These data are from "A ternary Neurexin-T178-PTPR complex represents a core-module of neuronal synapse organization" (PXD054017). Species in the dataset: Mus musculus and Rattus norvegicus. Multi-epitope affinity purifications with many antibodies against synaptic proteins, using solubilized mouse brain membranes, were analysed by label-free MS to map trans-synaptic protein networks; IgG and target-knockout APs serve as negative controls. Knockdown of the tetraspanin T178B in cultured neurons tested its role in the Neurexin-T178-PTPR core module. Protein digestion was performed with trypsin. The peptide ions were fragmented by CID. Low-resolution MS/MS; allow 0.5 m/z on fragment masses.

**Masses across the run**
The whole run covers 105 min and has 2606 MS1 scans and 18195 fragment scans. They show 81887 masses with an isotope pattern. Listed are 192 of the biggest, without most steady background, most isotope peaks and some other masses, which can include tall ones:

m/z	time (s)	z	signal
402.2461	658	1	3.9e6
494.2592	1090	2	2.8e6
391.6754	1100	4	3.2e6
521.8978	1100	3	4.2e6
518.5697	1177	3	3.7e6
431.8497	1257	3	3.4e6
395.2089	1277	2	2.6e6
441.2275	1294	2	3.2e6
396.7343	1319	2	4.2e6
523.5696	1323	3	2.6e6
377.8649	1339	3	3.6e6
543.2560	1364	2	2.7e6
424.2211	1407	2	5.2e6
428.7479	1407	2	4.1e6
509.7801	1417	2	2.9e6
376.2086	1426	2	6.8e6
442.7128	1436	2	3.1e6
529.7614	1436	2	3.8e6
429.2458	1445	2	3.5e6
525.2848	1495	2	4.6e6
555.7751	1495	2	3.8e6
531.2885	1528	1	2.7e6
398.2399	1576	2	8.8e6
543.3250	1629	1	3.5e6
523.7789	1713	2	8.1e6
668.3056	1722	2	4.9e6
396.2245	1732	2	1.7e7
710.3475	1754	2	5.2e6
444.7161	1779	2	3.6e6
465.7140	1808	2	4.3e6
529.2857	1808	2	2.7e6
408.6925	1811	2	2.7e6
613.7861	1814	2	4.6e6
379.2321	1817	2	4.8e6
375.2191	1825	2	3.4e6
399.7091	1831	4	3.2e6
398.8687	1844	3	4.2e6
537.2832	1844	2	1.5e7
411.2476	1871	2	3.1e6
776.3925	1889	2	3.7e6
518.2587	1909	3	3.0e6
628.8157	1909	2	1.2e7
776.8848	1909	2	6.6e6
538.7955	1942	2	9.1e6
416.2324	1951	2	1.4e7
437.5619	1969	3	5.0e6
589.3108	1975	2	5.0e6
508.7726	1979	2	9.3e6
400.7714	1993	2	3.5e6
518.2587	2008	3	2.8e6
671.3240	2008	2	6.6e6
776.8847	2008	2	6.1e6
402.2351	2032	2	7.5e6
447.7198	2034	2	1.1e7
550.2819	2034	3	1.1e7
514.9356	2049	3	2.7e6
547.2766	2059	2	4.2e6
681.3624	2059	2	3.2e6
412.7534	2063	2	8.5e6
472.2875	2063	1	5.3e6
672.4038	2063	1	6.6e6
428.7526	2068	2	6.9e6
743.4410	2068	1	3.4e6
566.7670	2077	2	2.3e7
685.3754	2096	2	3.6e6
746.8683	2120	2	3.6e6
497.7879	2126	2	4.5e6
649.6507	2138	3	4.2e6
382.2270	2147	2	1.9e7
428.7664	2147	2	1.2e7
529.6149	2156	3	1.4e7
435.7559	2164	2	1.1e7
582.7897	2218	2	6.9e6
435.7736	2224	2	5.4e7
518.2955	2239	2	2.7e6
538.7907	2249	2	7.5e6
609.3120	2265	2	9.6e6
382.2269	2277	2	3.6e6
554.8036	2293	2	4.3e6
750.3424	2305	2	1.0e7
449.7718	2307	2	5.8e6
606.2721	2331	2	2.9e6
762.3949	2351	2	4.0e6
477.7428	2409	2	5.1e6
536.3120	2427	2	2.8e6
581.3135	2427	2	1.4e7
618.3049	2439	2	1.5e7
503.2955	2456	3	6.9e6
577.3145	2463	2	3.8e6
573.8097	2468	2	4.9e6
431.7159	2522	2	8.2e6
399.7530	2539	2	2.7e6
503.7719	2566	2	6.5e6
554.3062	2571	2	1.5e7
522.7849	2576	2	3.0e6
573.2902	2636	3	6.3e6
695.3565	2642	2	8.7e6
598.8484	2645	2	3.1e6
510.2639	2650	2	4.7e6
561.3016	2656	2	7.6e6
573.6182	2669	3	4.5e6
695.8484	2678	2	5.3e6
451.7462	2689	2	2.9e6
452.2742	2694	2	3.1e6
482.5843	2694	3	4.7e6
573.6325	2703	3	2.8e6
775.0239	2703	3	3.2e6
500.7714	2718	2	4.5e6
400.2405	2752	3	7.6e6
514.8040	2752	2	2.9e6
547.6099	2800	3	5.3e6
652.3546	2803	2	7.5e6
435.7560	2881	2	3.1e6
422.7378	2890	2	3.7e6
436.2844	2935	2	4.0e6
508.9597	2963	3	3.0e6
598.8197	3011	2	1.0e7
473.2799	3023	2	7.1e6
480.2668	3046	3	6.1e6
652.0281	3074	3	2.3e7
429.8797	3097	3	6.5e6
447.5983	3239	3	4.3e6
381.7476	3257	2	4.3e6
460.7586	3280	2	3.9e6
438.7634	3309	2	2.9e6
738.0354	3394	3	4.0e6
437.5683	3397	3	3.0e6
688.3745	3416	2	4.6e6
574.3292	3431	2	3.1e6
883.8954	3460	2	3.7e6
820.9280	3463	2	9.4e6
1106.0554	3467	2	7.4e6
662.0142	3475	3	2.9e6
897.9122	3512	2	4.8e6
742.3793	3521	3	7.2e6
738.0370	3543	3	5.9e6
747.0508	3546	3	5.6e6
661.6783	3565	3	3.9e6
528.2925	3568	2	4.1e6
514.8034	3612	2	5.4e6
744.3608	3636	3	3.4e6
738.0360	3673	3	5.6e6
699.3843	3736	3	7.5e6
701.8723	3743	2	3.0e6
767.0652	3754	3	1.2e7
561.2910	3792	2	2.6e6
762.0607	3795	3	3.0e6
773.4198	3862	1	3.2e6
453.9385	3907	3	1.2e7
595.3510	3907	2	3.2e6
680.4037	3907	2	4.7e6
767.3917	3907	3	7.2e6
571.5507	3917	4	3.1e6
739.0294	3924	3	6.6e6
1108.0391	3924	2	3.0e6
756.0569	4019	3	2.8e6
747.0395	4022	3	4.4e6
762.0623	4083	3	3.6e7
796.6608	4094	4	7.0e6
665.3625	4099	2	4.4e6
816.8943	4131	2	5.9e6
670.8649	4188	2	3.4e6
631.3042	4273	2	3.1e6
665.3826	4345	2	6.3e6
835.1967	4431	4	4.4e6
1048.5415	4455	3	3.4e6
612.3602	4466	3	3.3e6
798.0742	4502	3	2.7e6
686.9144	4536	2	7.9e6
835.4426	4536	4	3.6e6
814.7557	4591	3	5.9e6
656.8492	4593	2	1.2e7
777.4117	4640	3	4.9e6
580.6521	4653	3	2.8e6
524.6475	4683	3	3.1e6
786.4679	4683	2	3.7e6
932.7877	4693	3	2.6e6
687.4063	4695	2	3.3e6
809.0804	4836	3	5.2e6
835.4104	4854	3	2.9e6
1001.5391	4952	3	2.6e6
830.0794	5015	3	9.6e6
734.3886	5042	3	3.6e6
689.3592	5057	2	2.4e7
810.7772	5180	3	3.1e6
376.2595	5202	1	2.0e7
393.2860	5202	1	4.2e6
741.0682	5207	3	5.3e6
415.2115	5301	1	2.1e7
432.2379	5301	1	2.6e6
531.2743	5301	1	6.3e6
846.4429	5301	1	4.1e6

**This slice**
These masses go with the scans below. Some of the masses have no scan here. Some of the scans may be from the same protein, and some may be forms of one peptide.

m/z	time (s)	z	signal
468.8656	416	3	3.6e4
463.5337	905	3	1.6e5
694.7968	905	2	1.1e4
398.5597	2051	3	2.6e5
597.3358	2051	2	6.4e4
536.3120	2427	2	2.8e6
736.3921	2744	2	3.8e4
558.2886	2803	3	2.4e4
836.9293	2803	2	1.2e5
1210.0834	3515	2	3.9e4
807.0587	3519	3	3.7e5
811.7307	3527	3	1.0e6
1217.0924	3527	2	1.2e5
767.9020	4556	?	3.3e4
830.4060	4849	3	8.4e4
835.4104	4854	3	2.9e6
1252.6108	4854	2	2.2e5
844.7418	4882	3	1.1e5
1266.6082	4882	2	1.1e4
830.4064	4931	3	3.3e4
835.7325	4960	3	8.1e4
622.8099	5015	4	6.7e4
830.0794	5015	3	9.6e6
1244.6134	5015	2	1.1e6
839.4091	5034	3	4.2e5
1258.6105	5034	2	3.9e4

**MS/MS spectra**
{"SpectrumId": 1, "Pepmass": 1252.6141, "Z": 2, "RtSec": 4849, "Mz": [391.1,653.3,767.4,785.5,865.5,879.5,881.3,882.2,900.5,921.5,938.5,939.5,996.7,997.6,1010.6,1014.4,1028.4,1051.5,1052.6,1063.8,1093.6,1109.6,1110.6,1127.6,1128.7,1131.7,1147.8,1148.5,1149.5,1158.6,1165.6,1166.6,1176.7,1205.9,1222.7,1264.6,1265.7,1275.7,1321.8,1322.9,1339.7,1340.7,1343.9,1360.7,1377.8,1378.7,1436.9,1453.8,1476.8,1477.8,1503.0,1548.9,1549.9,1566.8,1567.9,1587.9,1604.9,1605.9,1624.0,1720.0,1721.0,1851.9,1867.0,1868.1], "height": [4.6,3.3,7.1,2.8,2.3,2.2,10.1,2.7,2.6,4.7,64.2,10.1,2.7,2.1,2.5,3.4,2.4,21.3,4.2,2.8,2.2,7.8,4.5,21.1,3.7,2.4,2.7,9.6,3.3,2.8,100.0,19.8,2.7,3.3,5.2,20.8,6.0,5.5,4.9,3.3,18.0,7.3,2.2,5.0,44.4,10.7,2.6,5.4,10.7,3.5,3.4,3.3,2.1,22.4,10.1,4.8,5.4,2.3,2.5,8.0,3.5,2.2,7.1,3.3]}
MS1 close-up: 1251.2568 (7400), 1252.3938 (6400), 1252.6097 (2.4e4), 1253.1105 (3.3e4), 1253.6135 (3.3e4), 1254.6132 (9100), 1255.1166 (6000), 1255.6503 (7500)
Likeliest peptide: TM(ox)IIYFDQVLVNIGNNFDSER [0.99]
From: Cerebellin-1 (Cbln1, Q9R171)
Ion assignments: 391.1 = y3; 653.3 = y5; 785.5 = b6; 881.3 = y7; 882.2 = y7 isotope; 900.5 = b7; 938.5 = y8; 939.5 = y8 isotope; 1010.6 = b8-H2O; 1051.5 = y9; 1052.6 = y9 isotope; 1109.6 = b9-H2O; 1127.6 = b9; 1148.5 = y10-NH3; 1149.5 = y10-NH3 isotope; 1165.6 = y10; 1166.6 = y10 isotope; 1222.7 = b10-H2O; 1264.6 = y11; 1265.7 = y11 isotope; 1321.8 = b11-H2O; 1322.9 = b11-H2O isotope; 1339.7 = b11; 1340.7 = b11 isotope; 1360.7 = y12-NH3; 1377.8 = y12; 1378.7 = y12 isotope; 1436.9 = b12-NH3; 1453.8 = b12; 1476.8 = y13; 1477.8 = y13 isotope; 1548.9 = b13-H2O; 1566.8 = b13; 1567.9 = b13 isotope; 1587.9 = y14-NH3; 1604.9 = y14; 1624.0 = b14; 1851.9 = b16; 1867.0 = y16; 1868.1 = y16 isotope

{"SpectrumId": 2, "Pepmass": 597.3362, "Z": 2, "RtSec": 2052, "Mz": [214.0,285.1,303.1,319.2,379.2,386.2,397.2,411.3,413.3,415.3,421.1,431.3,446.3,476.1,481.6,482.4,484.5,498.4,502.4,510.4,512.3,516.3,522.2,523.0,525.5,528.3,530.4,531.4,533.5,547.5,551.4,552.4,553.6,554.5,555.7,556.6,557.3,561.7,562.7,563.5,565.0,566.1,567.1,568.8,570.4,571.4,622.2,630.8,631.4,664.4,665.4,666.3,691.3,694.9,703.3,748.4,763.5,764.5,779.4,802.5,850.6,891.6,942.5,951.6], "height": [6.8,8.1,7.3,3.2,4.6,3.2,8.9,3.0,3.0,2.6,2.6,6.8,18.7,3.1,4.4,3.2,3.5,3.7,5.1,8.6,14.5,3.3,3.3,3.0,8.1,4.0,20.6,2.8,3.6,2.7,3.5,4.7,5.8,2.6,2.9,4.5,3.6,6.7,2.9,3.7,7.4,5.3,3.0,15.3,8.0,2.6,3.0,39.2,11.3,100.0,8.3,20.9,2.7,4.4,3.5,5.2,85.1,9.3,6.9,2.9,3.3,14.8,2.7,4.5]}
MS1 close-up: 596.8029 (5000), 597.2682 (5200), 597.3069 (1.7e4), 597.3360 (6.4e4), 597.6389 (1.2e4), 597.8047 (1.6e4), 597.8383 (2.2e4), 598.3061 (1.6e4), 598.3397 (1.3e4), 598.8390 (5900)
Likeliest peptide: SGSAKVAFSAIR [0.99]
From: Cerebellin-1 (Cbln1, Q9R171)
Ion assignments: 214.0 = b3-H2O; 285.1 = b4-H2O; 303.1 = b4; 413.3 = b5-H2O; 431.3 = b5; 446.3 = y4; 502.4 = a6; 510.4 = b11^2; 512.3 = b6-H2O; 525.5 = y10^2; 530.4 = b6; 531.4 = b6 isotope; 664.4 = y6; 665.4 = y6 isotope; 748.4 = b8; 763.5 = y7; 764.5 = y7 isotope; 891.6 = y8

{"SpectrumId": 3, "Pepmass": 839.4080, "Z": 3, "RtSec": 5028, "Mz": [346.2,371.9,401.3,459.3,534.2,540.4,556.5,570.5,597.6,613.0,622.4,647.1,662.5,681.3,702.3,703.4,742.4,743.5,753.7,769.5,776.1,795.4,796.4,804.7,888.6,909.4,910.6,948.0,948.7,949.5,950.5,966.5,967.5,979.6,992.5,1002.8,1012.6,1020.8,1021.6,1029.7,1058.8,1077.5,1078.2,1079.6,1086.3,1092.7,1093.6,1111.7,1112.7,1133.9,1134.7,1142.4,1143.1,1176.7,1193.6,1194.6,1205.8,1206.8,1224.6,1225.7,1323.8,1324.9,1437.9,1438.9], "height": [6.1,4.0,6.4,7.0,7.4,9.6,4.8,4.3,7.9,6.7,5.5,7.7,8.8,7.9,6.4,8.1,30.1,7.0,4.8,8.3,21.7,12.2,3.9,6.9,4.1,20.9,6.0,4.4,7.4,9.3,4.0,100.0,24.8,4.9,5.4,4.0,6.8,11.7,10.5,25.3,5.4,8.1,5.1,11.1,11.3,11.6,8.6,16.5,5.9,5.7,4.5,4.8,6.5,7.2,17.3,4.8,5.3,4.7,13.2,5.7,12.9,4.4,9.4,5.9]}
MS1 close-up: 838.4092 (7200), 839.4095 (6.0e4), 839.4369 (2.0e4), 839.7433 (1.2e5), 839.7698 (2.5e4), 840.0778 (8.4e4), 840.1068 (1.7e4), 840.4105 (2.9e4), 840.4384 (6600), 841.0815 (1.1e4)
Likeliest peptide: TMIIYFDQVLVNIGNNFDS(fo)ER [0.85]
From: Cerebellin-1 (Cbln1, Q9R171)
Ion assignments: 346.2 = b3; 401.3 = y3-H2O; 459.3 = b4; 534.2 = y4; 540.4 = y9^2; 613.0 = b10^2; 622.4 = b5; 647.1 = y11^2; 662.5 = b11^2; 681.3 = y5; 703.4 = y12^2; 769.5 = b6; 776.1 = b13^2; 795.4 = y6; 796.4 = y6 isotope; 804.7 = b14^2; 909.4 = y7; 910.6 = y7 isotope; 948.0 = y16^2; 949.5 = y8-NH3; 950.5 = y8-NH3 isotope; 966.5 = y8; 967.5 = y8 isotope; 1012.6 = b8; 1029.7 = y17^2; 1079.6 = y9; 1086.3 = y18^2; 1111.7 = b9; 1112.7 = b9 isotope; 1193.6 = y10; 1194.6 = y10 isotope; 1224.6 = b10; 1225.7 = b10 isotope; 1323.8 = b11; 1324.9 = b11 isotope; 1437.9 = b12; 1438.9 = b12 isotope

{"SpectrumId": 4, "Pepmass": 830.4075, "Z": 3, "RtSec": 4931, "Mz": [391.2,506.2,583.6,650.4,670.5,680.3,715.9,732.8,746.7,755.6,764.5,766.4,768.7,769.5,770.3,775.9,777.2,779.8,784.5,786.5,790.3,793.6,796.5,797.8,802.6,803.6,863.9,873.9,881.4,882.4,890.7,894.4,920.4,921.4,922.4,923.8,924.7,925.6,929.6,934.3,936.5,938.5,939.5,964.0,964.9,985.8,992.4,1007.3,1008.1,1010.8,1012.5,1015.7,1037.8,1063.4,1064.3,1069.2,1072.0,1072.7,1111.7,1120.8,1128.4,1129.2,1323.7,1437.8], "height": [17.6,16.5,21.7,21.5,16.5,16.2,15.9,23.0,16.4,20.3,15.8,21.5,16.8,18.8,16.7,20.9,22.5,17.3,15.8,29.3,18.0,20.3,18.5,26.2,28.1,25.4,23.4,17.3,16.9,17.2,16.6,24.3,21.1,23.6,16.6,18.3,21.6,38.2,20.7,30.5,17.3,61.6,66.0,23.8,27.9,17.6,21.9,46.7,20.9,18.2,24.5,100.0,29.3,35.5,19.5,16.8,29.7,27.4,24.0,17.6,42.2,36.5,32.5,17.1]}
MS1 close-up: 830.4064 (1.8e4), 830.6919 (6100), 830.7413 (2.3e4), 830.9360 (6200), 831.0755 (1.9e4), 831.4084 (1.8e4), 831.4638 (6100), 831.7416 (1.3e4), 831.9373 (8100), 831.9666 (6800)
Against scan 3, the neutral mass is about 27.00 Da lighter. Recurring here: that scan's b6, b8, b9, b11, b12 and b13^2. Moved by the same mass, divided by the ion's charge: that scan's y7 to 882.4, y8 to 939.5, y16^2 to 934.3, y18^2 to 1072.7.
Likeliest peptide: TMIIYFDQVLVNIGNN(deam)FDSER [0.65] or TMIIYFDQVLVNIGN(deam)NFDSER [0.30]
Positional isomers that this scan does not fully resolve.
From: Cerebellin-1 (Cbln1, Q9R171)
Ion assignments for the leading candidate: 391.2 = y3; 506.2 = y4; 769.5 = b6; 775.9 = b13^2; 882.4 = y7; 921.4 = y8-H2O; 922.4 = y8-H2O isotope; 925.6 = y16-H2O^2; 934.3 = y16^2; 939.5 = y8; 1012.5 = b8; 1015.7 = y17^2; 1072.7 = y18^2; 1111.7 = b9; 1323.7 = b11; 1437.8 = b12

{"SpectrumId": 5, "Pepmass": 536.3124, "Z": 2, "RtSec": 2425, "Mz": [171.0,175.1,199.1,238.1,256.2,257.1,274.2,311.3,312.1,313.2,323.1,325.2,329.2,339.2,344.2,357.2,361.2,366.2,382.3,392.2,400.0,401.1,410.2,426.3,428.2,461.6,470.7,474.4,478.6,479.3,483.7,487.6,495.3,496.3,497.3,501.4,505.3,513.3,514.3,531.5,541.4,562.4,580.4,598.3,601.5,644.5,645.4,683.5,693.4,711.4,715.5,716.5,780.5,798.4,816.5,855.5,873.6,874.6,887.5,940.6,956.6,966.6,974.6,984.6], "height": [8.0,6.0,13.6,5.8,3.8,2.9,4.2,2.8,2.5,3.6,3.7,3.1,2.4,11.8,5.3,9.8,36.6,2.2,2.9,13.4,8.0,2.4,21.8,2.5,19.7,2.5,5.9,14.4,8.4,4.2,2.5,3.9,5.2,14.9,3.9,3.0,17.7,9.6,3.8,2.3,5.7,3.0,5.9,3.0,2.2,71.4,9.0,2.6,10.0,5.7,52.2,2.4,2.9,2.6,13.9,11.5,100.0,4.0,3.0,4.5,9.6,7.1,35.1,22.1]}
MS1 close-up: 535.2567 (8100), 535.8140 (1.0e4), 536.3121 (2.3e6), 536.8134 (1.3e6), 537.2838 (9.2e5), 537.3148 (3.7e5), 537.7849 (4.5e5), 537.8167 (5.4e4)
Likeliest peptide: PTGTALGISVR [0.99]
From: Cerebellin-1 (Cbln1, Q9R171)
Ion assignments: 171.0 = a2; 175.1 = y1; 199.1 = b2; 238.1 = b3-H2O; 274.2 = y2; 329.2 = a4; 339.2 = b4-H2O; 344.2 = y3-NH3; 357.2 = b4; 361.2 = y3; 410.2 = b5-H2O; 428.2 = b5; 474.4 = y4; 513.3 = y5-H2O or a6; 531.5 = y5; 541.4 = b6; 580.4 = b7-H2O; 598.3 = b7; 644.5 = y6; 645.4 = y6 isotope; 693.4 = b8-H2O; 711.4 = b8; 715.5 = y7; 716.5 = y7 isotope; 780.5 = b9-H2O; 798.4 = b9; 816.5 = y8; 855.5 = y9-H2O; 873.6 = y9; 874.6 = y9 isotope; 956.6 = y10-H2O; 974.6 = y10

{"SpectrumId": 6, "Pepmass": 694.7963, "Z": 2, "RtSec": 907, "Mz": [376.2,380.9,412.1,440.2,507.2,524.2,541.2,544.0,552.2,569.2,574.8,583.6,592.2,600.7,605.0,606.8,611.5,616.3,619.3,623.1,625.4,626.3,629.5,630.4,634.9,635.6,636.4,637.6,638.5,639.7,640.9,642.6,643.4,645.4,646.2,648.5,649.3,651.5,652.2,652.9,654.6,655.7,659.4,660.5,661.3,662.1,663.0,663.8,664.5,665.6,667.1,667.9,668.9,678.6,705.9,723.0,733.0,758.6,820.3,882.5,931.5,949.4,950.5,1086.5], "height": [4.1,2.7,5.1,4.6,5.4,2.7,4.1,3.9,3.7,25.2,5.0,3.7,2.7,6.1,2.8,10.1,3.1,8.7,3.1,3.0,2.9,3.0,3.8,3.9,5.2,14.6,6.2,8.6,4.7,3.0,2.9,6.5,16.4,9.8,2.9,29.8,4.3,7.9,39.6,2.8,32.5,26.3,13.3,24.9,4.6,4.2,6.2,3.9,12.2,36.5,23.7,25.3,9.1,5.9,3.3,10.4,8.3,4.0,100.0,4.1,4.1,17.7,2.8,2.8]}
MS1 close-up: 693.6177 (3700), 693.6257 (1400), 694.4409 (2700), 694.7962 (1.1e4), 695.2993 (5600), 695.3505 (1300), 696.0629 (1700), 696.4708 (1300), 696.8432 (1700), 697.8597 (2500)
Likeliest peptide: STNHEPSEMSNR [0.99]
From: Cerebellin-1 (Cbln1, Q9R171) (or a close relative)
Ion assignments: 376.2 = y3; 412.1 = a4; 440.2 = b4; 507.2 = y4; 541.2 = a5; 552.2 = b5-NH3; 569.2 = b5; 600.7 = y10^2; 619.3 = y5-NH3; 820.3 = y7; 931.5 = y8-H2O; 949.4 = y8; 950.5 = y8 isotope

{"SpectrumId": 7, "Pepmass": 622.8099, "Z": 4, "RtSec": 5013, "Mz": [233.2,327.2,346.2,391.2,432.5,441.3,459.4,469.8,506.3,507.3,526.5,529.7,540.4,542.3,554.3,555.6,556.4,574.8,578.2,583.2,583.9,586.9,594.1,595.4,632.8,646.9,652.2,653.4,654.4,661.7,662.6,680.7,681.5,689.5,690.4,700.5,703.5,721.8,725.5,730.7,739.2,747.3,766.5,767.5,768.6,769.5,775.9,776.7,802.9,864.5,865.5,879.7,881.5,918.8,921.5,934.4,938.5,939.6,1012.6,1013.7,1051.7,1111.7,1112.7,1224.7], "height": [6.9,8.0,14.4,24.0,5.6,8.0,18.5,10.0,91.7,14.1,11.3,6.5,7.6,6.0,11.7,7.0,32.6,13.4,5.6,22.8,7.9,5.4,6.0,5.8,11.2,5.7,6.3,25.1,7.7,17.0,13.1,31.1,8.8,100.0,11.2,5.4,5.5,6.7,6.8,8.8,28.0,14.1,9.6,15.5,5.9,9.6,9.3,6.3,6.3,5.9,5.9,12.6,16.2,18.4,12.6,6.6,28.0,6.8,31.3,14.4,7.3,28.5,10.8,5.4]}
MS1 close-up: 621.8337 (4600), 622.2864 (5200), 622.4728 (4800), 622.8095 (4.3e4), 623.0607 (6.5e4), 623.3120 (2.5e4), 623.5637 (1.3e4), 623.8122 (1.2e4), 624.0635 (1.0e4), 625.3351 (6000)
Against scan 1, this peptide measures about 16.00 Da lighter. The peaks in common include scan 1's y3, y5, y7, y8 and y9. Moved by the same mass: that scan's b6 to 769.5, b9 to 1111.7.
Likeliest peptide: TMIIYFDQVLVNIGNNFDSER [0.99]
From: Cerebellin-1 (Cbln1, Q9R171)
Ion assignments: 233.2 = b2; 327.2 = y5^2; 346.2 = b3; 391.2 = y3; 459.4 = b4; 469.8 = y8^2; 506.3 = y4; 507.3 = y4 isotope; 526.5 = y9^2; 556.4 = b9^2; 583.2 = y10^2; 632.8 = y11^2; 653.4 = y5; 654.4 = y5 isotope; 689.5 = y12^2; 739.2 = y13^2; 767.5 = y6; 768.6 = y6 isotope; 769.5 = b6; 775.9 = b13^2; 802.9 = y14^2; 864.5 = y7-NH3; 881.5 = y7; 918.8 = b16^2; 921.5 = y8-NH3; 938.5 = y8; 939.6 = y8 isotope; 1012.6 = b8; 1013.7 = b8 isotope; 1051.7 = y9; 1111.7 = b9; 1112.7 = b9 isotope; 1224.7 = b10

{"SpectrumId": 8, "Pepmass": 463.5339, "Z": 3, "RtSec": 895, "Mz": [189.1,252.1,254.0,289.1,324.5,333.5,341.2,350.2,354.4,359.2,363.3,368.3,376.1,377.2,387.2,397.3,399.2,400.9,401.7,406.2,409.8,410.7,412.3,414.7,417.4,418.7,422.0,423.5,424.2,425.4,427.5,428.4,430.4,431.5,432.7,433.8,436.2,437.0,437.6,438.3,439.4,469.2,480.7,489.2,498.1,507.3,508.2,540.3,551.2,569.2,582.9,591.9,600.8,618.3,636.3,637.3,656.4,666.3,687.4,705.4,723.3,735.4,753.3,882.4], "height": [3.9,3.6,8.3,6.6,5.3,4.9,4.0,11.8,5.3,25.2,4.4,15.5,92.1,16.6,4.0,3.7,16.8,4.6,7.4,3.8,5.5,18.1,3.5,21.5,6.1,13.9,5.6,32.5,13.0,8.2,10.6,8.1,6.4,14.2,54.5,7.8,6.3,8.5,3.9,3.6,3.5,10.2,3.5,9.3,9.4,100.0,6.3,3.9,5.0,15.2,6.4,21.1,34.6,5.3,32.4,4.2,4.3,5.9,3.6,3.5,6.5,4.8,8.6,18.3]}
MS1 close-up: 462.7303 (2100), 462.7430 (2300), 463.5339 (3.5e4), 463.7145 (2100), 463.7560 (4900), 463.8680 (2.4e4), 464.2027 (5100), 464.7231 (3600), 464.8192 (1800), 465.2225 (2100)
The same neutral mass as scan 6, in a different charge state and at about the same time. The peaks in common include scan 6's b5, y3, y4 and y10^2.
Likeliest peptide: STNHEPSEMSNR [0.99]
From: Cerebellin-1 (Cbln1, Q9R171) (or a close relative)
Ion assignments: 189.1 = b2; 289.1 = y2; 359.2 = y3-NH3; 368.3 = b7-H2O^2; 376.1 = y3; 410.7 = y7^2; 432.7 = b8-H2O^2; 489.2 = y4-H2O; 507.3 = y4; 508.2 = y4 isotope; 569.2 = b5; 591.9 = y10-H2O^2; 600.8 = y10^2; 618.3 = y5-H2O; 636.3 = y5; 637.3 = y5 isotope; 666.3 = b6; 723.3 = y6; 753.3 = b7; 882.4 = b8

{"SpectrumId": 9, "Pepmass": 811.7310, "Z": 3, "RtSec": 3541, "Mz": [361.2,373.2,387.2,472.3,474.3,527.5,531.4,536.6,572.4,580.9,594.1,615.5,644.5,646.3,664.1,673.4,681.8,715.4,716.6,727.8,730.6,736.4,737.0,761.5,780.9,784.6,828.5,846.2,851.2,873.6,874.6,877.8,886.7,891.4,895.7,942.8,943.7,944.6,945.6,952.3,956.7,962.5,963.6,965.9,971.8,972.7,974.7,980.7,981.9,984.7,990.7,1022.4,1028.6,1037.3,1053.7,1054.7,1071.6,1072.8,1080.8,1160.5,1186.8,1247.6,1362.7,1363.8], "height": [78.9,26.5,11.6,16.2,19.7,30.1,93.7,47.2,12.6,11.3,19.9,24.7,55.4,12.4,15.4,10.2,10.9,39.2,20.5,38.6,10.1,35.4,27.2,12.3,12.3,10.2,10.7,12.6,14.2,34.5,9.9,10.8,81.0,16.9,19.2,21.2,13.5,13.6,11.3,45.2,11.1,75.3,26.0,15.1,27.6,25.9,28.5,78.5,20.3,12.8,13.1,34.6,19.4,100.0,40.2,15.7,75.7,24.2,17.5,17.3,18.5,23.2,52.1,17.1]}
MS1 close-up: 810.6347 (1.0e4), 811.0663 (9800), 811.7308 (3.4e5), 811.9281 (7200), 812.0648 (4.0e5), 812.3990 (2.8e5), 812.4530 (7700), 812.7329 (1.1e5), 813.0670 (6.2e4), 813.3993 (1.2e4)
Relative to scan 5, this peptide measures about 1361.56 Da heavier. Shared peaks include scan 5's y3, y4, y5, y6, y7, y9 and y10.
Likeliest peptide: C(cam)LVVC(pam)DSNPTSDPTGTALGISVR [0.85]
From: Cerebellin-1 (Cbln1, Q9R171)
Ion assignments: 361.2 = y3; 373.2 = b3; 472.3 = b4; 474.3 = y4; 531.4 = y5; 536.6 = y11^2; 594.1 = y12^2; 615.5 = b11-H2O^2; 644.5 = y6; 646.3 = b5; 681.8 = b12^2; 715.4 = y7; 730.6 = b13^2; 736.4 = y15^2; 761.5 = b6; 780.9 = b14^2; 784.6 = y16-H2O^2; 851.2 = b16-H2O^2; 873.6 = y9; 874.6 = y9 isotope; 886.7 = b17-H2O^2; 895.7 = b17^2; 952.3 = b18^2; 962.5 = b8; 963.6 = b8 isotope; 974.7 = y10; 980.7 = b19^2; 1037.3 = b20^2; 1071.6 = y11; 1072.8 = y11 isotope; 1080.8 = y21^2 or b21^2; 1160.5 = b10; 1186.8 = y12; 1247.6 = b11; 1362.7 = b12; 1363.8 = b12 isotope

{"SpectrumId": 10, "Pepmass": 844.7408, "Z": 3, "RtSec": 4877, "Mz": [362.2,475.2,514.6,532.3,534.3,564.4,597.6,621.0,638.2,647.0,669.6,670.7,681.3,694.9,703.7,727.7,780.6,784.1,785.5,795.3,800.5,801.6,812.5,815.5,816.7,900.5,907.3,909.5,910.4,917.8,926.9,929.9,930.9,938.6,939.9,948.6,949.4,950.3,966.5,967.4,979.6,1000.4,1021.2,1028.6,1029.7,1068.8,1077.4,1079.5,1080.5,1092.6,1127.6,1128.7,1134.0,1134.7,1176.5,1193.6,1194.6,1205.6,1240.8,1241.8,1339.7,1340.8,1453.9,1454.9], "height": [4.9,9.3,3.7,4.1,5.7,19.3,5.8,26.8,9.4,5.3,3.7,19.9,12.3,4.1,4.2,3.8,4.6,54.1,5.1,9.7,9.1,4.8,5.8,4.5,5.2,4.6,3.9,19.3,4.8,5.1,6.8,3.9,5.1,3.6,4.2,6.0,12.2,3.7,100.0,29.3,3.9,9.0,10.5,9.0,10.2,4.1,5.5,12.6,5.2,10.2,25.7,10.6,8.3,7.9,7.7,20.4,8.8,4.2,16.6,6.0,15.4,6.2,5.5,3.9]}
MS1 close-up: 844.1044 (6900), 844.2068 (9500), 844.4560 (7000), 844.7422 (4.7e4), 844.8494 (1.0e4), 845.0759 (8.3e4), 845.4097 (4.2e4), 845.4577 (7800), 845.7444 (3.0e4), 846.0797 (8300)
Compared with scan 3, the neutral mass is about 16.00 Da heavier. Shared peaks include that scan's y6, y7, y8, y9, y10, y11^2, y12^2 and y17^2. Moved by the same mass: that scan's b3 to 362.2, b4 to 475.2, b5 to 638.2, b6 to 785.5, b8 to 1028.6.
Likeliest peptide: TM(ox)IIYFDQVLVNIGNNFDS(fo)ER [0.85]
From: Cerebellin-1 (Cbln1, Q9R171)
Ion assignments: 362.2 = b3; 475.2 = b4; 534.3 = y4; 564.4 = b9^2; 597.6 = y10^2; 621.0 = b10^2; 638.2 = b5; 647.0 = y11^2; 670.7 = b11^2; 681.3 = y5; 703.7 = y12^2; 727.7 = b12^2; 784.1 = b13^2; 785.5 = b6; 795.3 = y6; 812.5 = b14^2; 900.5 = b7; 909.5 = y7; 910.4 = y7 isotope; 949.4 = y8-NH3; 950.3 = y8-NH3 isotope; 966.5 = y8; 967.4 = y8 isotope; 1000.4 = b17^2; 1028.6 = b8; 1029.7 = y17^2; 1079.5 = y9; 1080.5 = y9 isotope; 1127.6 = b9; 1128.7 = b9 isotope; 1176.5 = y10-NH3; 1193.6 = y10; 1194.6 = y10 isotope; 1240.8 = b10; 1241.8 = b10 isotope; 1339.7 = b11; 1340.8 = b11 isotope; 1453.9 = b12; 1454.9 = b12 isotope

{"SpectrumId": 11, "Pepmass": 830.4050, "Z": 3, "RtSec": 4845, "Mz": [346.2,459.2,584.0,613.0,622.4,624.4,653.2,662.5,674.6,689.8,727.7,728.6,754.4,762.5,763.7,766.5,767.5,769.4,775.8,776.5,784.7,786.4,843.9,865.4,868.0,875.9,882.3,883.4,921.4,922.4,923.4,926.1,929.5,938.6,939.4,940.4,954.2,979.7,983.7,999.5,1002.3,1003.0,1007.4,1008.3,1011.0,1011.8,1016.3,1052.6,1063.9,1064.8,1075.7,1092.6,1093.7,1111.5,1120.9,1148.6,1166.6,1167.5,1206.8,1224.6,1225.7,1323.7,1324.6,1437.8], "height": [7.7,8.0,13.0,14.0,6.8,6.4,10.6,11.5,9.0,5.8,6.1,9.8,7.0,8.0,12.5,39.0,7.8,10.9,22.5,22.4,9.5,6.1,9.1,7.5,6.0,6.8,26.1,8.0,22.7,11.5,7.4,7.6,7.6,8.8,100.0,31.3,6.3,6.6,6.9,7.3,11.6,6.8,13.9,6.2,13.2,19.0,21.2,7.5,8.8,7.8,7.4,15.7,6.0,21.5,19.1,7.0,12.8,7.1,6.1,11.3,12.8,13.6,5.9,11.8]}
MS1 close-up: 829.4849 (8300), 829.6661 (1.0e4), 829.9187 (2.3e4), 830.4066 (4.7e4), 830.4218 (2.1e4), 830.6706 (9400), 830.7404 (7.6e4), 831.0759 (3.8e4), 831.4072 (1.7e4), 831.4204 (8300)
Compared with scan 7, the neutral mass is about 0.98 Da heavier. The peaks in common include scan 7's b3, b4, b6, b9, b10, b13^2, y5 and y12^2.
Likeliest peptide: TMIIYFDQVLVNIGN(deam)NFDSER [0.80] or TMIIYFDQVLVNIGNN(deam)FDSER [0.15]
Positional isomers that this scan does not fully resolve.
From: Cerebellin-1 (Cbln1, Q9R171)
Ion assignments for the leading candidate: 346.2 = b3; 459.2 = b4; 584.0 = y10^2; 613.0 = b10^2; 622.4 = b5; 624.4 = y11-H2O^2; 653.2 = y5; 662.5 = b11^2; 689.8 = y12^2; 769.4 = b6; 775.8 = b13^2; 882.3 = y7; 883.4 = y7 isotope; 921.4 = y8-H2O; 922.4 = y8-H2O isotope; 939.4 = y8; 940.4 = y8 isotope; 1016.3 = y17^2; 1052.6 = y9; 1111.5 = b9; 1166.6 = y10; 1167.5 = y10 isotope; 1224.6 = b10; 1323.7 = b11; 1324.6 = b11 isotope; 1437.8 = b12

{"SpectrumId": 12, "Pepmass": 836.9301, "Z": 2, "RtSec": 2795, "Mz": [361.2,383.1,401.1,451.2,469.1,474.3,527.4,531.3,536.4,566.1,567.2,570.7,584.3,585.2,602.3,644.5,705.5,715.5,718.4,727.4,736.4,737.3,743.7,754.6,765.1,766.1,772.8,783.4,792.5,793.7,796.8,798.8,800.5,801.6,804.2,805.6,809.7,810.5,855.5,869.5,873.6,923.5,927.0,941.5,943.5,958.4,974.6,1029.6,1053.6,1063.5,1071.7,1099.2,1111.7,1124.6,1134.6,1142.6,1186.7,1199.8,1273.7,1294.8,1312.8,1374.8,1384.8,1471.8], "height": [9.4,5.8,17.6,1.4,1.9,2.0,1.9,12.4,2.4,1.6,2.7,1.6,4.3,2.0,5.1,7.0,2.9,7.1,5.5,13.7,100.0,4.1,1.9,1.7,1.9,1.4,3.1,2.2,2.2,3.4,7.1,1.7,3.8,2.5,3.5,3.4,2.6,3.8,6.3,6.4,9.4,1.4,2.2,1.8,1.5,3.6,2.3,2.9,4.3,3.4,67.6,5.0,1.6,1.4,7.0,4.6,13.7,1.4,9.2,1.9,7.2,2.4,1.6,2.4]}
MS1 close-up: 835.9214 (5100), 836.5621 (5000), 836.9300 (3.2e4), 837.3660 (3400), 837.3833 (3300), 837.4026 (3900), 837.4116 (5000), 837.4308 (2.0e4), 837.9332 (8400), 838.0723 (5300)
Against scan 5, this peptide measures about 601.24 Da heavier. The peaks in common include that scan's y3, y4, y5, y6, y7, y9 and y10. Shifted by that mass: that scan's b2 to 800.5 (b8 here), b4 to 958.4 (b10 here), b5 to 1029.6 (b11 here), b6 to 1142.6 (b12 here), b8 to 1312.8 (b14 here).
Likeliest peptide: SNPTSDPTGTALGISVR [0.99]
From: Cerebellin-1 (Cbln1, Q9R171)
Ion assignments: 361.2 = y3; 383.1 = b4-NH3; 474.3 = y4; 531.3 = y5; 536.4 = y11^2; 584.3 = b6-H2O; 602.3 = b6; 644.5 = y6; 715.5 = y7; 727.4 = y15-H2O^2; 736.4 = y15^2; 783.4 = b8-NH3; 793.7 = y16^2; 800.5 = b8; 801.6 = b8 isotope; 855.5 = y9-H2O; 873.6 = y9; 941.5 = b10-NH3; 958.4 = b10; 974.6 = y10; 1029.6 = b11; 1053.6 = y11-H2O; 1071.7 = y11; 1124.6 = b12-H2O; 1142.6 = b12; 1186.7 = y12; 1273.7 = y13; 1312.8 = b14; 1374.8 = y14; 1471.8 = y15

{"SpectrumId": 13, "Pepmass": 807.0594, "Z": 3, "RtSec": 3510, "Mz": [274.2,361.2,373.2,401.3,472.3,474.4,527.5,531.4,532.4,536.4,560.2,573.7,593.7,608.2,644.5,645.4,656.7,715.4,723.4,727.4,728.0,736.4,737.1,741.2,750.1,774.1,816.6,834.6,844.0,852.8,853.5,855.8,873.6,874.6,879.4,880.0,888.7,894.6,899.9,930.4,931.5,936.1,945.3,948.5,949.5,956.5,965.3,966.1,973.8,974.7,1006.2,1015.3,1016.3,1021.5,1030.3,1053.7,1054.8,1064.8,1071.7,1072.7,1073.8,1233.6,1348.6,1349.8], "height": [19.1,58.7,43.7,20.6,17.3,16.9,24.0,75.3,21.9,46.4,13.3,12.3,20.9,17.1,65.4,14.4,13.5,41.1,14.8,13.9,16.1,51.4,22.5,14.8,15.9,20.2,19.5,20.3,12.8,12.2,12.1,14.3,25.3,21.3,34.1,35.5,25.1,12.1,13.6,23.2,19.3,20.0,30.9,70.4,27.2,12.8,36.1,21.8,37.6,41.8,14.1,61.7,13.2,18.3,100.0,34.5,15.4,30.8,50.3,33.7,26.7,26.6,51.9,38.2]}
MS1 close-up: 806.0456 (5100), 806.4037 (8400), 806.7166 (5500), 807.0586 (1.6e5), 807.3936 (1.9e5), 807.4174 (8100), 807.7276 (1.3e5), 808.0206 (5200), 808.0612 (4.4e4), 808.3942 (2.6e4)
Compared with scan 9, the neutral mass is about 14.01 Da lighter. Recurring here: that scan's y5, y6, y7, y9, y11, y11^2, y12^2 and y15^2. Shifted by that mass, divided by the ion's charge: scan 9's b8 to 948.5, b11 to 1233.6, b12 to 1348.6, b13^2 to 723.4, b14^2 to 774.1.
Likeliest peptide: C(cam)LVVC(cam)DSNPTSDPTGTALGISVR [0.99]
From: Cerebellin-1 (Cbln1, Q9R171)
Ion assignments: 274.2 = b2 or y2; 361.2 = y3; 373.2 = b3; 472.3 = b4; 474.4 = y4; 527.5 = y11-H2O^2; 531.4 = y5; 532.4 = y5 isotope; 536.4 = y11^2; 593.7 = y12^2; 644.5 = y6; 645.4 = y6 isotope; 715.4 = y7; 723.4 = b13^2; 727.4 = y15-H2O^2; 736.4 = y15^2; 774.1 = b14^2; 816.6 = y8; 844.0 = b16-H2O^2; 852.8 = b16^2; 873.6 = y9; 879.4 = b17-H2O^2; 888.7 = b17^2; 894.6 = y18^2; 930.4 = b8-H2O; 936.1 = b18-H2O^2; 945.3 = b18^2; 948.5 = b8; 949.5 = b8 isotope; 956.5 = y10-H2O; 973.8 = b19^2; 974.7 = y10 or y19^2; 1030.3 = b20^2; 1064.8 = b21-H2O^2 or y21-H2O^2; 1071.7 = y11; 1072.7 = y11 isotope; 1233.6 = b11; 1348.6 = b12; 1349.8 = b12 isotope

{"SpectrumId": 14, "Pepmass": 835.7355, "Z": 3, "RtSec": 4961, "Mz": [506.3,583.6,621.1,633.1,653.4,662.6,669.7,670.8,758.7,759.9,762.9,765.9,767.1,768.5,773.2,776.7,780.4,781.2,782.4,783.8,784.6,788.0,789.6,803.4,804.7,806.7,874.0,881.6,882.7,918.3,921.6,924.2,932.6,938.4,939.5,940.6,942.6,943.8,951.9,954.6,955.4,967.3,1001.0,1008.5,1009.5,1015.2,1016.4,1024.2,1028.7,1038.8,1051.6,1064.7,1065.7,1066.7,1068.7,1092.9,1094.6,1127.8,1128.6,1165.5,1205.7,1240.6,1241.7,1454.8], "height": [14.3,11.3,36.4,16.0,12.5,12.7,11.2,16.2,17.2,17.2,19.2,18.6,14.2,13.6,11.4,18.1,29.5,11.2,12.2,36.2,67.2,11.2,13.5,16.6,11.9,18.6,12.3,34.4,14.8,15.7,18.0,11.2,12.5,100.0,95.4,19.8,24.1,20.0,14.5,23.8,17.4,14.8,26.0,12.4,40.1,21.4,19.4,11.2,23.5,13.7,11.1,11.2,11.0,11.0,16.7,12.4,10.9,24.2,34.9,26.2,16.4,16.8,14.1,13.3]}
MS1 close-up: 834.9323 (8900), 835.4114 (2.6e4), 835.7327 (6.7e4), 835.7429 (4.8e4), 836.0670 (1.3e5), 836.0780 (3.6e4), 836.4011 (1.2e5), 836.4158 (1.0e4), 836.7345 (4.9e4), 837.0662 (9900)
Likeliest peptide: TM(ox)IIYFDQ(deam)VLVNIGNNFDSER [0.50] or TM(ox)IIYFDQVLVN(deam)IGNNFDSER [0.15]
Positional isomers that this scan does not fully resolve.
From: Cerebellin-1 (Cbln1, Q9R171), if the peptide is right
Ion assignments for the leading candidate: 506.3 = y4; 583.6 = y10^2; 621.1 = b10^2; 633.1 = y11^2; 653.4 = y5; 670.8 = b11^2; 784.6 = b13^2; 803.4 = y14^2; 881.6 = y7; 882.7 = y7 isotope; 938.4 = y8; 1051.6 = y9; 1128.6 = b9; 1165.5 = y10; 1454.8 = b12

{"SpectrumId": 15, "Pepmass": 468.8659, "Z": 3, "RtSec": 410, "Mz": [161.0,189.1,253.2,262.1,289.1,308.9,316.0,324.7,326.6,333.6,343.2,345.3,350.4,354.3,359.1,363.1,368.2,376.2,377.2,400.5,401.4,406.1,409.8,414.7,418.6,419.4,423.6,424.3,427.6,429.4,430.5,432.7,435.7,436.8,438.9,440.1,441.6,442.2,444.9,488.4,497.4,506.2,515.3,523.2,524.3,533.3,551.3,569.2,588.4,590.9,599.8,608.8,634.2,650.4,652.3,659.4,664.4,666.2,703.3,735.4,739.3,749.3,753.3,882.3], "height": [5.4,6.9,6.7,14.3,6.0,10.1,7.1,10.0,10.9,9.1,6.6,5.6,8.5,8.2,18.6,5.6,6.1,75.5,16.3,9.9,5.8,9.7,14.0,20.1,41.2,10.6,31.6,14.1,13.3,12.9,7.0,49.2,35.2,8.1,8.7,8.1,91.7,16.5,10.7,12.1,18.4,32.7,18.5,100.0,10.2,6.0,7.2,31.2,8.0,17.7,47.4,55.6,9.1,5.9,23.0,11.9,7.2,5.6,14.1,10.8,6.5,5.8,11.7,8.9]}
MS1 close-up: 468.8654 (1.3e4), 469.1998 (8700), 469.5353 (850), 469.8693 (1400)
Relative to scan 8, the neutral mass is about 16.00 Da heavier. The peaks in common include scan 8's b2, b5, b6, b7, b8, y2 and y3. Shifted by that mass, divided by the ion's charge: that scan's y4 to 523.2, y5 to 652.3, y6 to 739.3, y7^2 to 418.6, y10^2 to 608.8.
Likeliest peptide: STNHEPSEM(ox)SNR [0.99]
From: Cerebellin-1 (Cbln1, Q9R171) (or a close relative)
Ion assignments: 161.0 = a2; 189.1 = b2; 262.1 = y4^2; 289.1 = y2; 324.7 = b6-H2O^2; 326.6 = y5^2; 333.6 = b6^2; 359.1 = y3-NH3; 376.2 = y3; 418.6 = y7^2; 432.7 = b8-H2O^2; 441.6 = b8^2; 506.2 = b9-H2O^2 or y4-NH3; 515.3 = b9^2; 523.2 = y4; 524.3 = y4 isotope; 551.3 = b5-H2O; 569.2 = b5; 608.8 = y10^2; 634.2 = y5-H2O; 650.4 = y11-H2O^2; 652.3 = y5; 659.4 = y11^2; 666.2 = b6; 739.3 = y6; 753.3 = b7; 882.3 = b8

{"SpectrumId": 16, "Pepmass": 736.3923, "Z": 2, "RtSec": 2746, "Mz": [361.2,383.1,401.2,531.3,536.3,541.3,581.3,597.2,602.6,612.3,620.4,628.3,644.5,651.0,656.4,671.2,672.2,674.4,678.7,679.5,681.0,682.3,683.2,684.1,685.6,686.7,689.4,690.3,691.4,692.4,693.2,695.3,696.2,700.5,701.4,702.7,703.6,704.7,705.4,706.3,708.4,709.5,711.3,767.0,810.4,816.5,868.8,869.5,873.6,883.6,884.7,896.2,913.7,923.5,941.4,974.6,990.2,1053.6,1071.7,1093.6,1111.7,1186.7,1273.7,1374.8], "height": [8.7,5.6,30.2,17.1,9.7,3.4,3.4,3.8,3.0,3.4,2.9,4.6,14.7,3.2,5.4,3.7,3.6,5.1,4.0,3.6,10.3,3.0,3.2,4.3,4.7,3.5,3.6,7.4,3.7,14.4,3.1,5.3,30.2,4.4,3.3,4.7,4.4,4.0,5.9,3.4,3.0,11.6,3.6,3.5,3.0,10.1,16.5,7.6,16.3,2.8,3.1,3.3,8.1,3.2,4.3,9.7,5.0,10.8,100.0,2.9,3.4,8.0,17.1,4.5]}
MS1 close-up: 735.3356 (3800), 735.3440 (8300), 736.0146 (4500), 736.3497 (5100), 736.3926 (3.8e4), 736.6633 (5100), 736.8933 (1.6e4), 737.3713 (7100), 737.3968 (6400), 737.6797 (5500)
Compared with scan 12, this peptide measures about 201.08 Da lighter. Recurring here: scan 12's y6, y9, y10, y11, y11^2, y12, y13 and y14. Moved by the same mass: scan 12's b6 to 401.2 (b4 here), b12 to 941.4 (b10 here), b14 to 1111.7 (b12 here).
Likeliest peptide: PTSDPTGTALGISVR [0.99]
From: Cerebellin-1 (Cbln1, Q9R171)
Ion assignments: 361.2 = y3; 383.1 = b4-H2O; 401.2 = b4; 531.3 = y5; 536.3 = y11^2; 581.3 = b6-H2O; 644.5 = y6; 656.4 = b7; 810.4 = b9-H2O; 816.5 = y8; 873.6 = y9; 923.5 = b10-H2O; 941.4 = b10; 974.6 = y10; 1053.6 = y11-H2O; 1071.7 = y11; 1093.6 = b12-H2O; 1111.7 = b12; 1186.7 = y12; 1273.7 = y13; 1374.8 = y14

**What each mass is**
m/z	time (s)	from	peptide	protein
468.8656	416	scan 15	STNHEPSEM(ox)SNR	Cbln1 (or a close relative)
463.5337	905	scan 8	STNHEPSEMSNR	Cbln1 (or a close relative)
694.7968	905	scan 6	STNHEPSEMSNR	Cbln1 (or a close relative)
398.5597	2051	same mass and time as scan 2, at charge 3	SGSAKVAFSAIR	Cbln1
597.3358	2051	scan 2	SGSAKVAFSAIR	Cbln1
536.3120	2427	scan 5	PTGTALGISVR	Cbln1
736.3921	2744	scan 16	PTSDPTGTALGISVR	Cbln1
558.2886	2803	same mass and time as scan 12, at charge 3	SNPTSDPTGTALGISVR	Cbln1
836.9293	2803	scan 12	SNPTSDPTGTALGISVR	Cbln1
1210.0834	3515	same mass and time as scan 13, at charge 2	C(cam)LVVC(cam)DSNPTSDPTGTALGISVR	Cbln1
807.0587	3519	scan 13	C(cam)LVVC(cam)DSNPTSDPTGTALGISVR	Cbln1
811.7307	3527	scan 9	C(cam)LVVC(pam)DSNPTSDPTGTALGISVR	Cbln1
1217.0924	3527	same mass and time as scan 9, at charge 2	C(cam)LVVC(pam)DSNPTSDPTGTALGISVR	Cbln1
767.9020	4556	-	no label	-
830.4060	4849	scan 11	TMIIYFDQVLVNIGN(deam)NFDSER (site uncertain)	Cbln1
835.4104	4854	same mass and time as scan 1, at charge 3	TM(ox)IIYFDQVLVNIGNNFDSER	Cbln1
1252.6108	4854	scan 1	TM(ox)IIYFDQVLVNIGNNFDSER	Cbln1
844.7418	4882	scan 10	TM(ox)IIYFDQVLVNIGNNFDS(fo)ER	Cbln1
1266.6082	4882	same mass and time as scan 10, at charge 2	TM(ox)IIYFDQVLVNIGNNFDS(fo)ER	Cbln1
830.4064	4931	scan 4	TMIIYFDQVLVNIGNN(deam)FDSER (site uncertain)	Cbln1
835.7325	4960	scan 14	TM(ox)IIYFDQ(deam)VLVNIGNNFDSER (only a guess)	Cbln1, if the peptide is right
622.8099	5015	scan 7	TMIIYFDQVLVNIGNNFDSER	Cbln1
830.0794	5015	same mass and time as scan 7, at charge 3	TMIIYFDQVLVNIGNNFDSER	Cbln1
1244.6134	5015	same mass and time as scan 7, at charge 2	TMIIYFDQVLVNIGNNFDSER	Cbln1
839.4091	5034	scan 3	TMIIYFDQVLVNIGNNFDS(fo)ER	Cbln1
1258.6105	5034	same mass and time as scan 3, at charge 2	TMIIYFDQVLVNIGNNFDS(fo)ER	Cbln1

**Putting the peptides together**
- Scans 1, 2, 3, 4, 5, 6, 7, 8, 9, 10, 11, 12, 13, 15 and 16: 7 peptides of Cerebellin-1 (Cbln1, Q9R171). These scans cover residues 34-101 of its 193 residues. 1 of the peptides could also come from a close relative. Scan 14 may belong here too.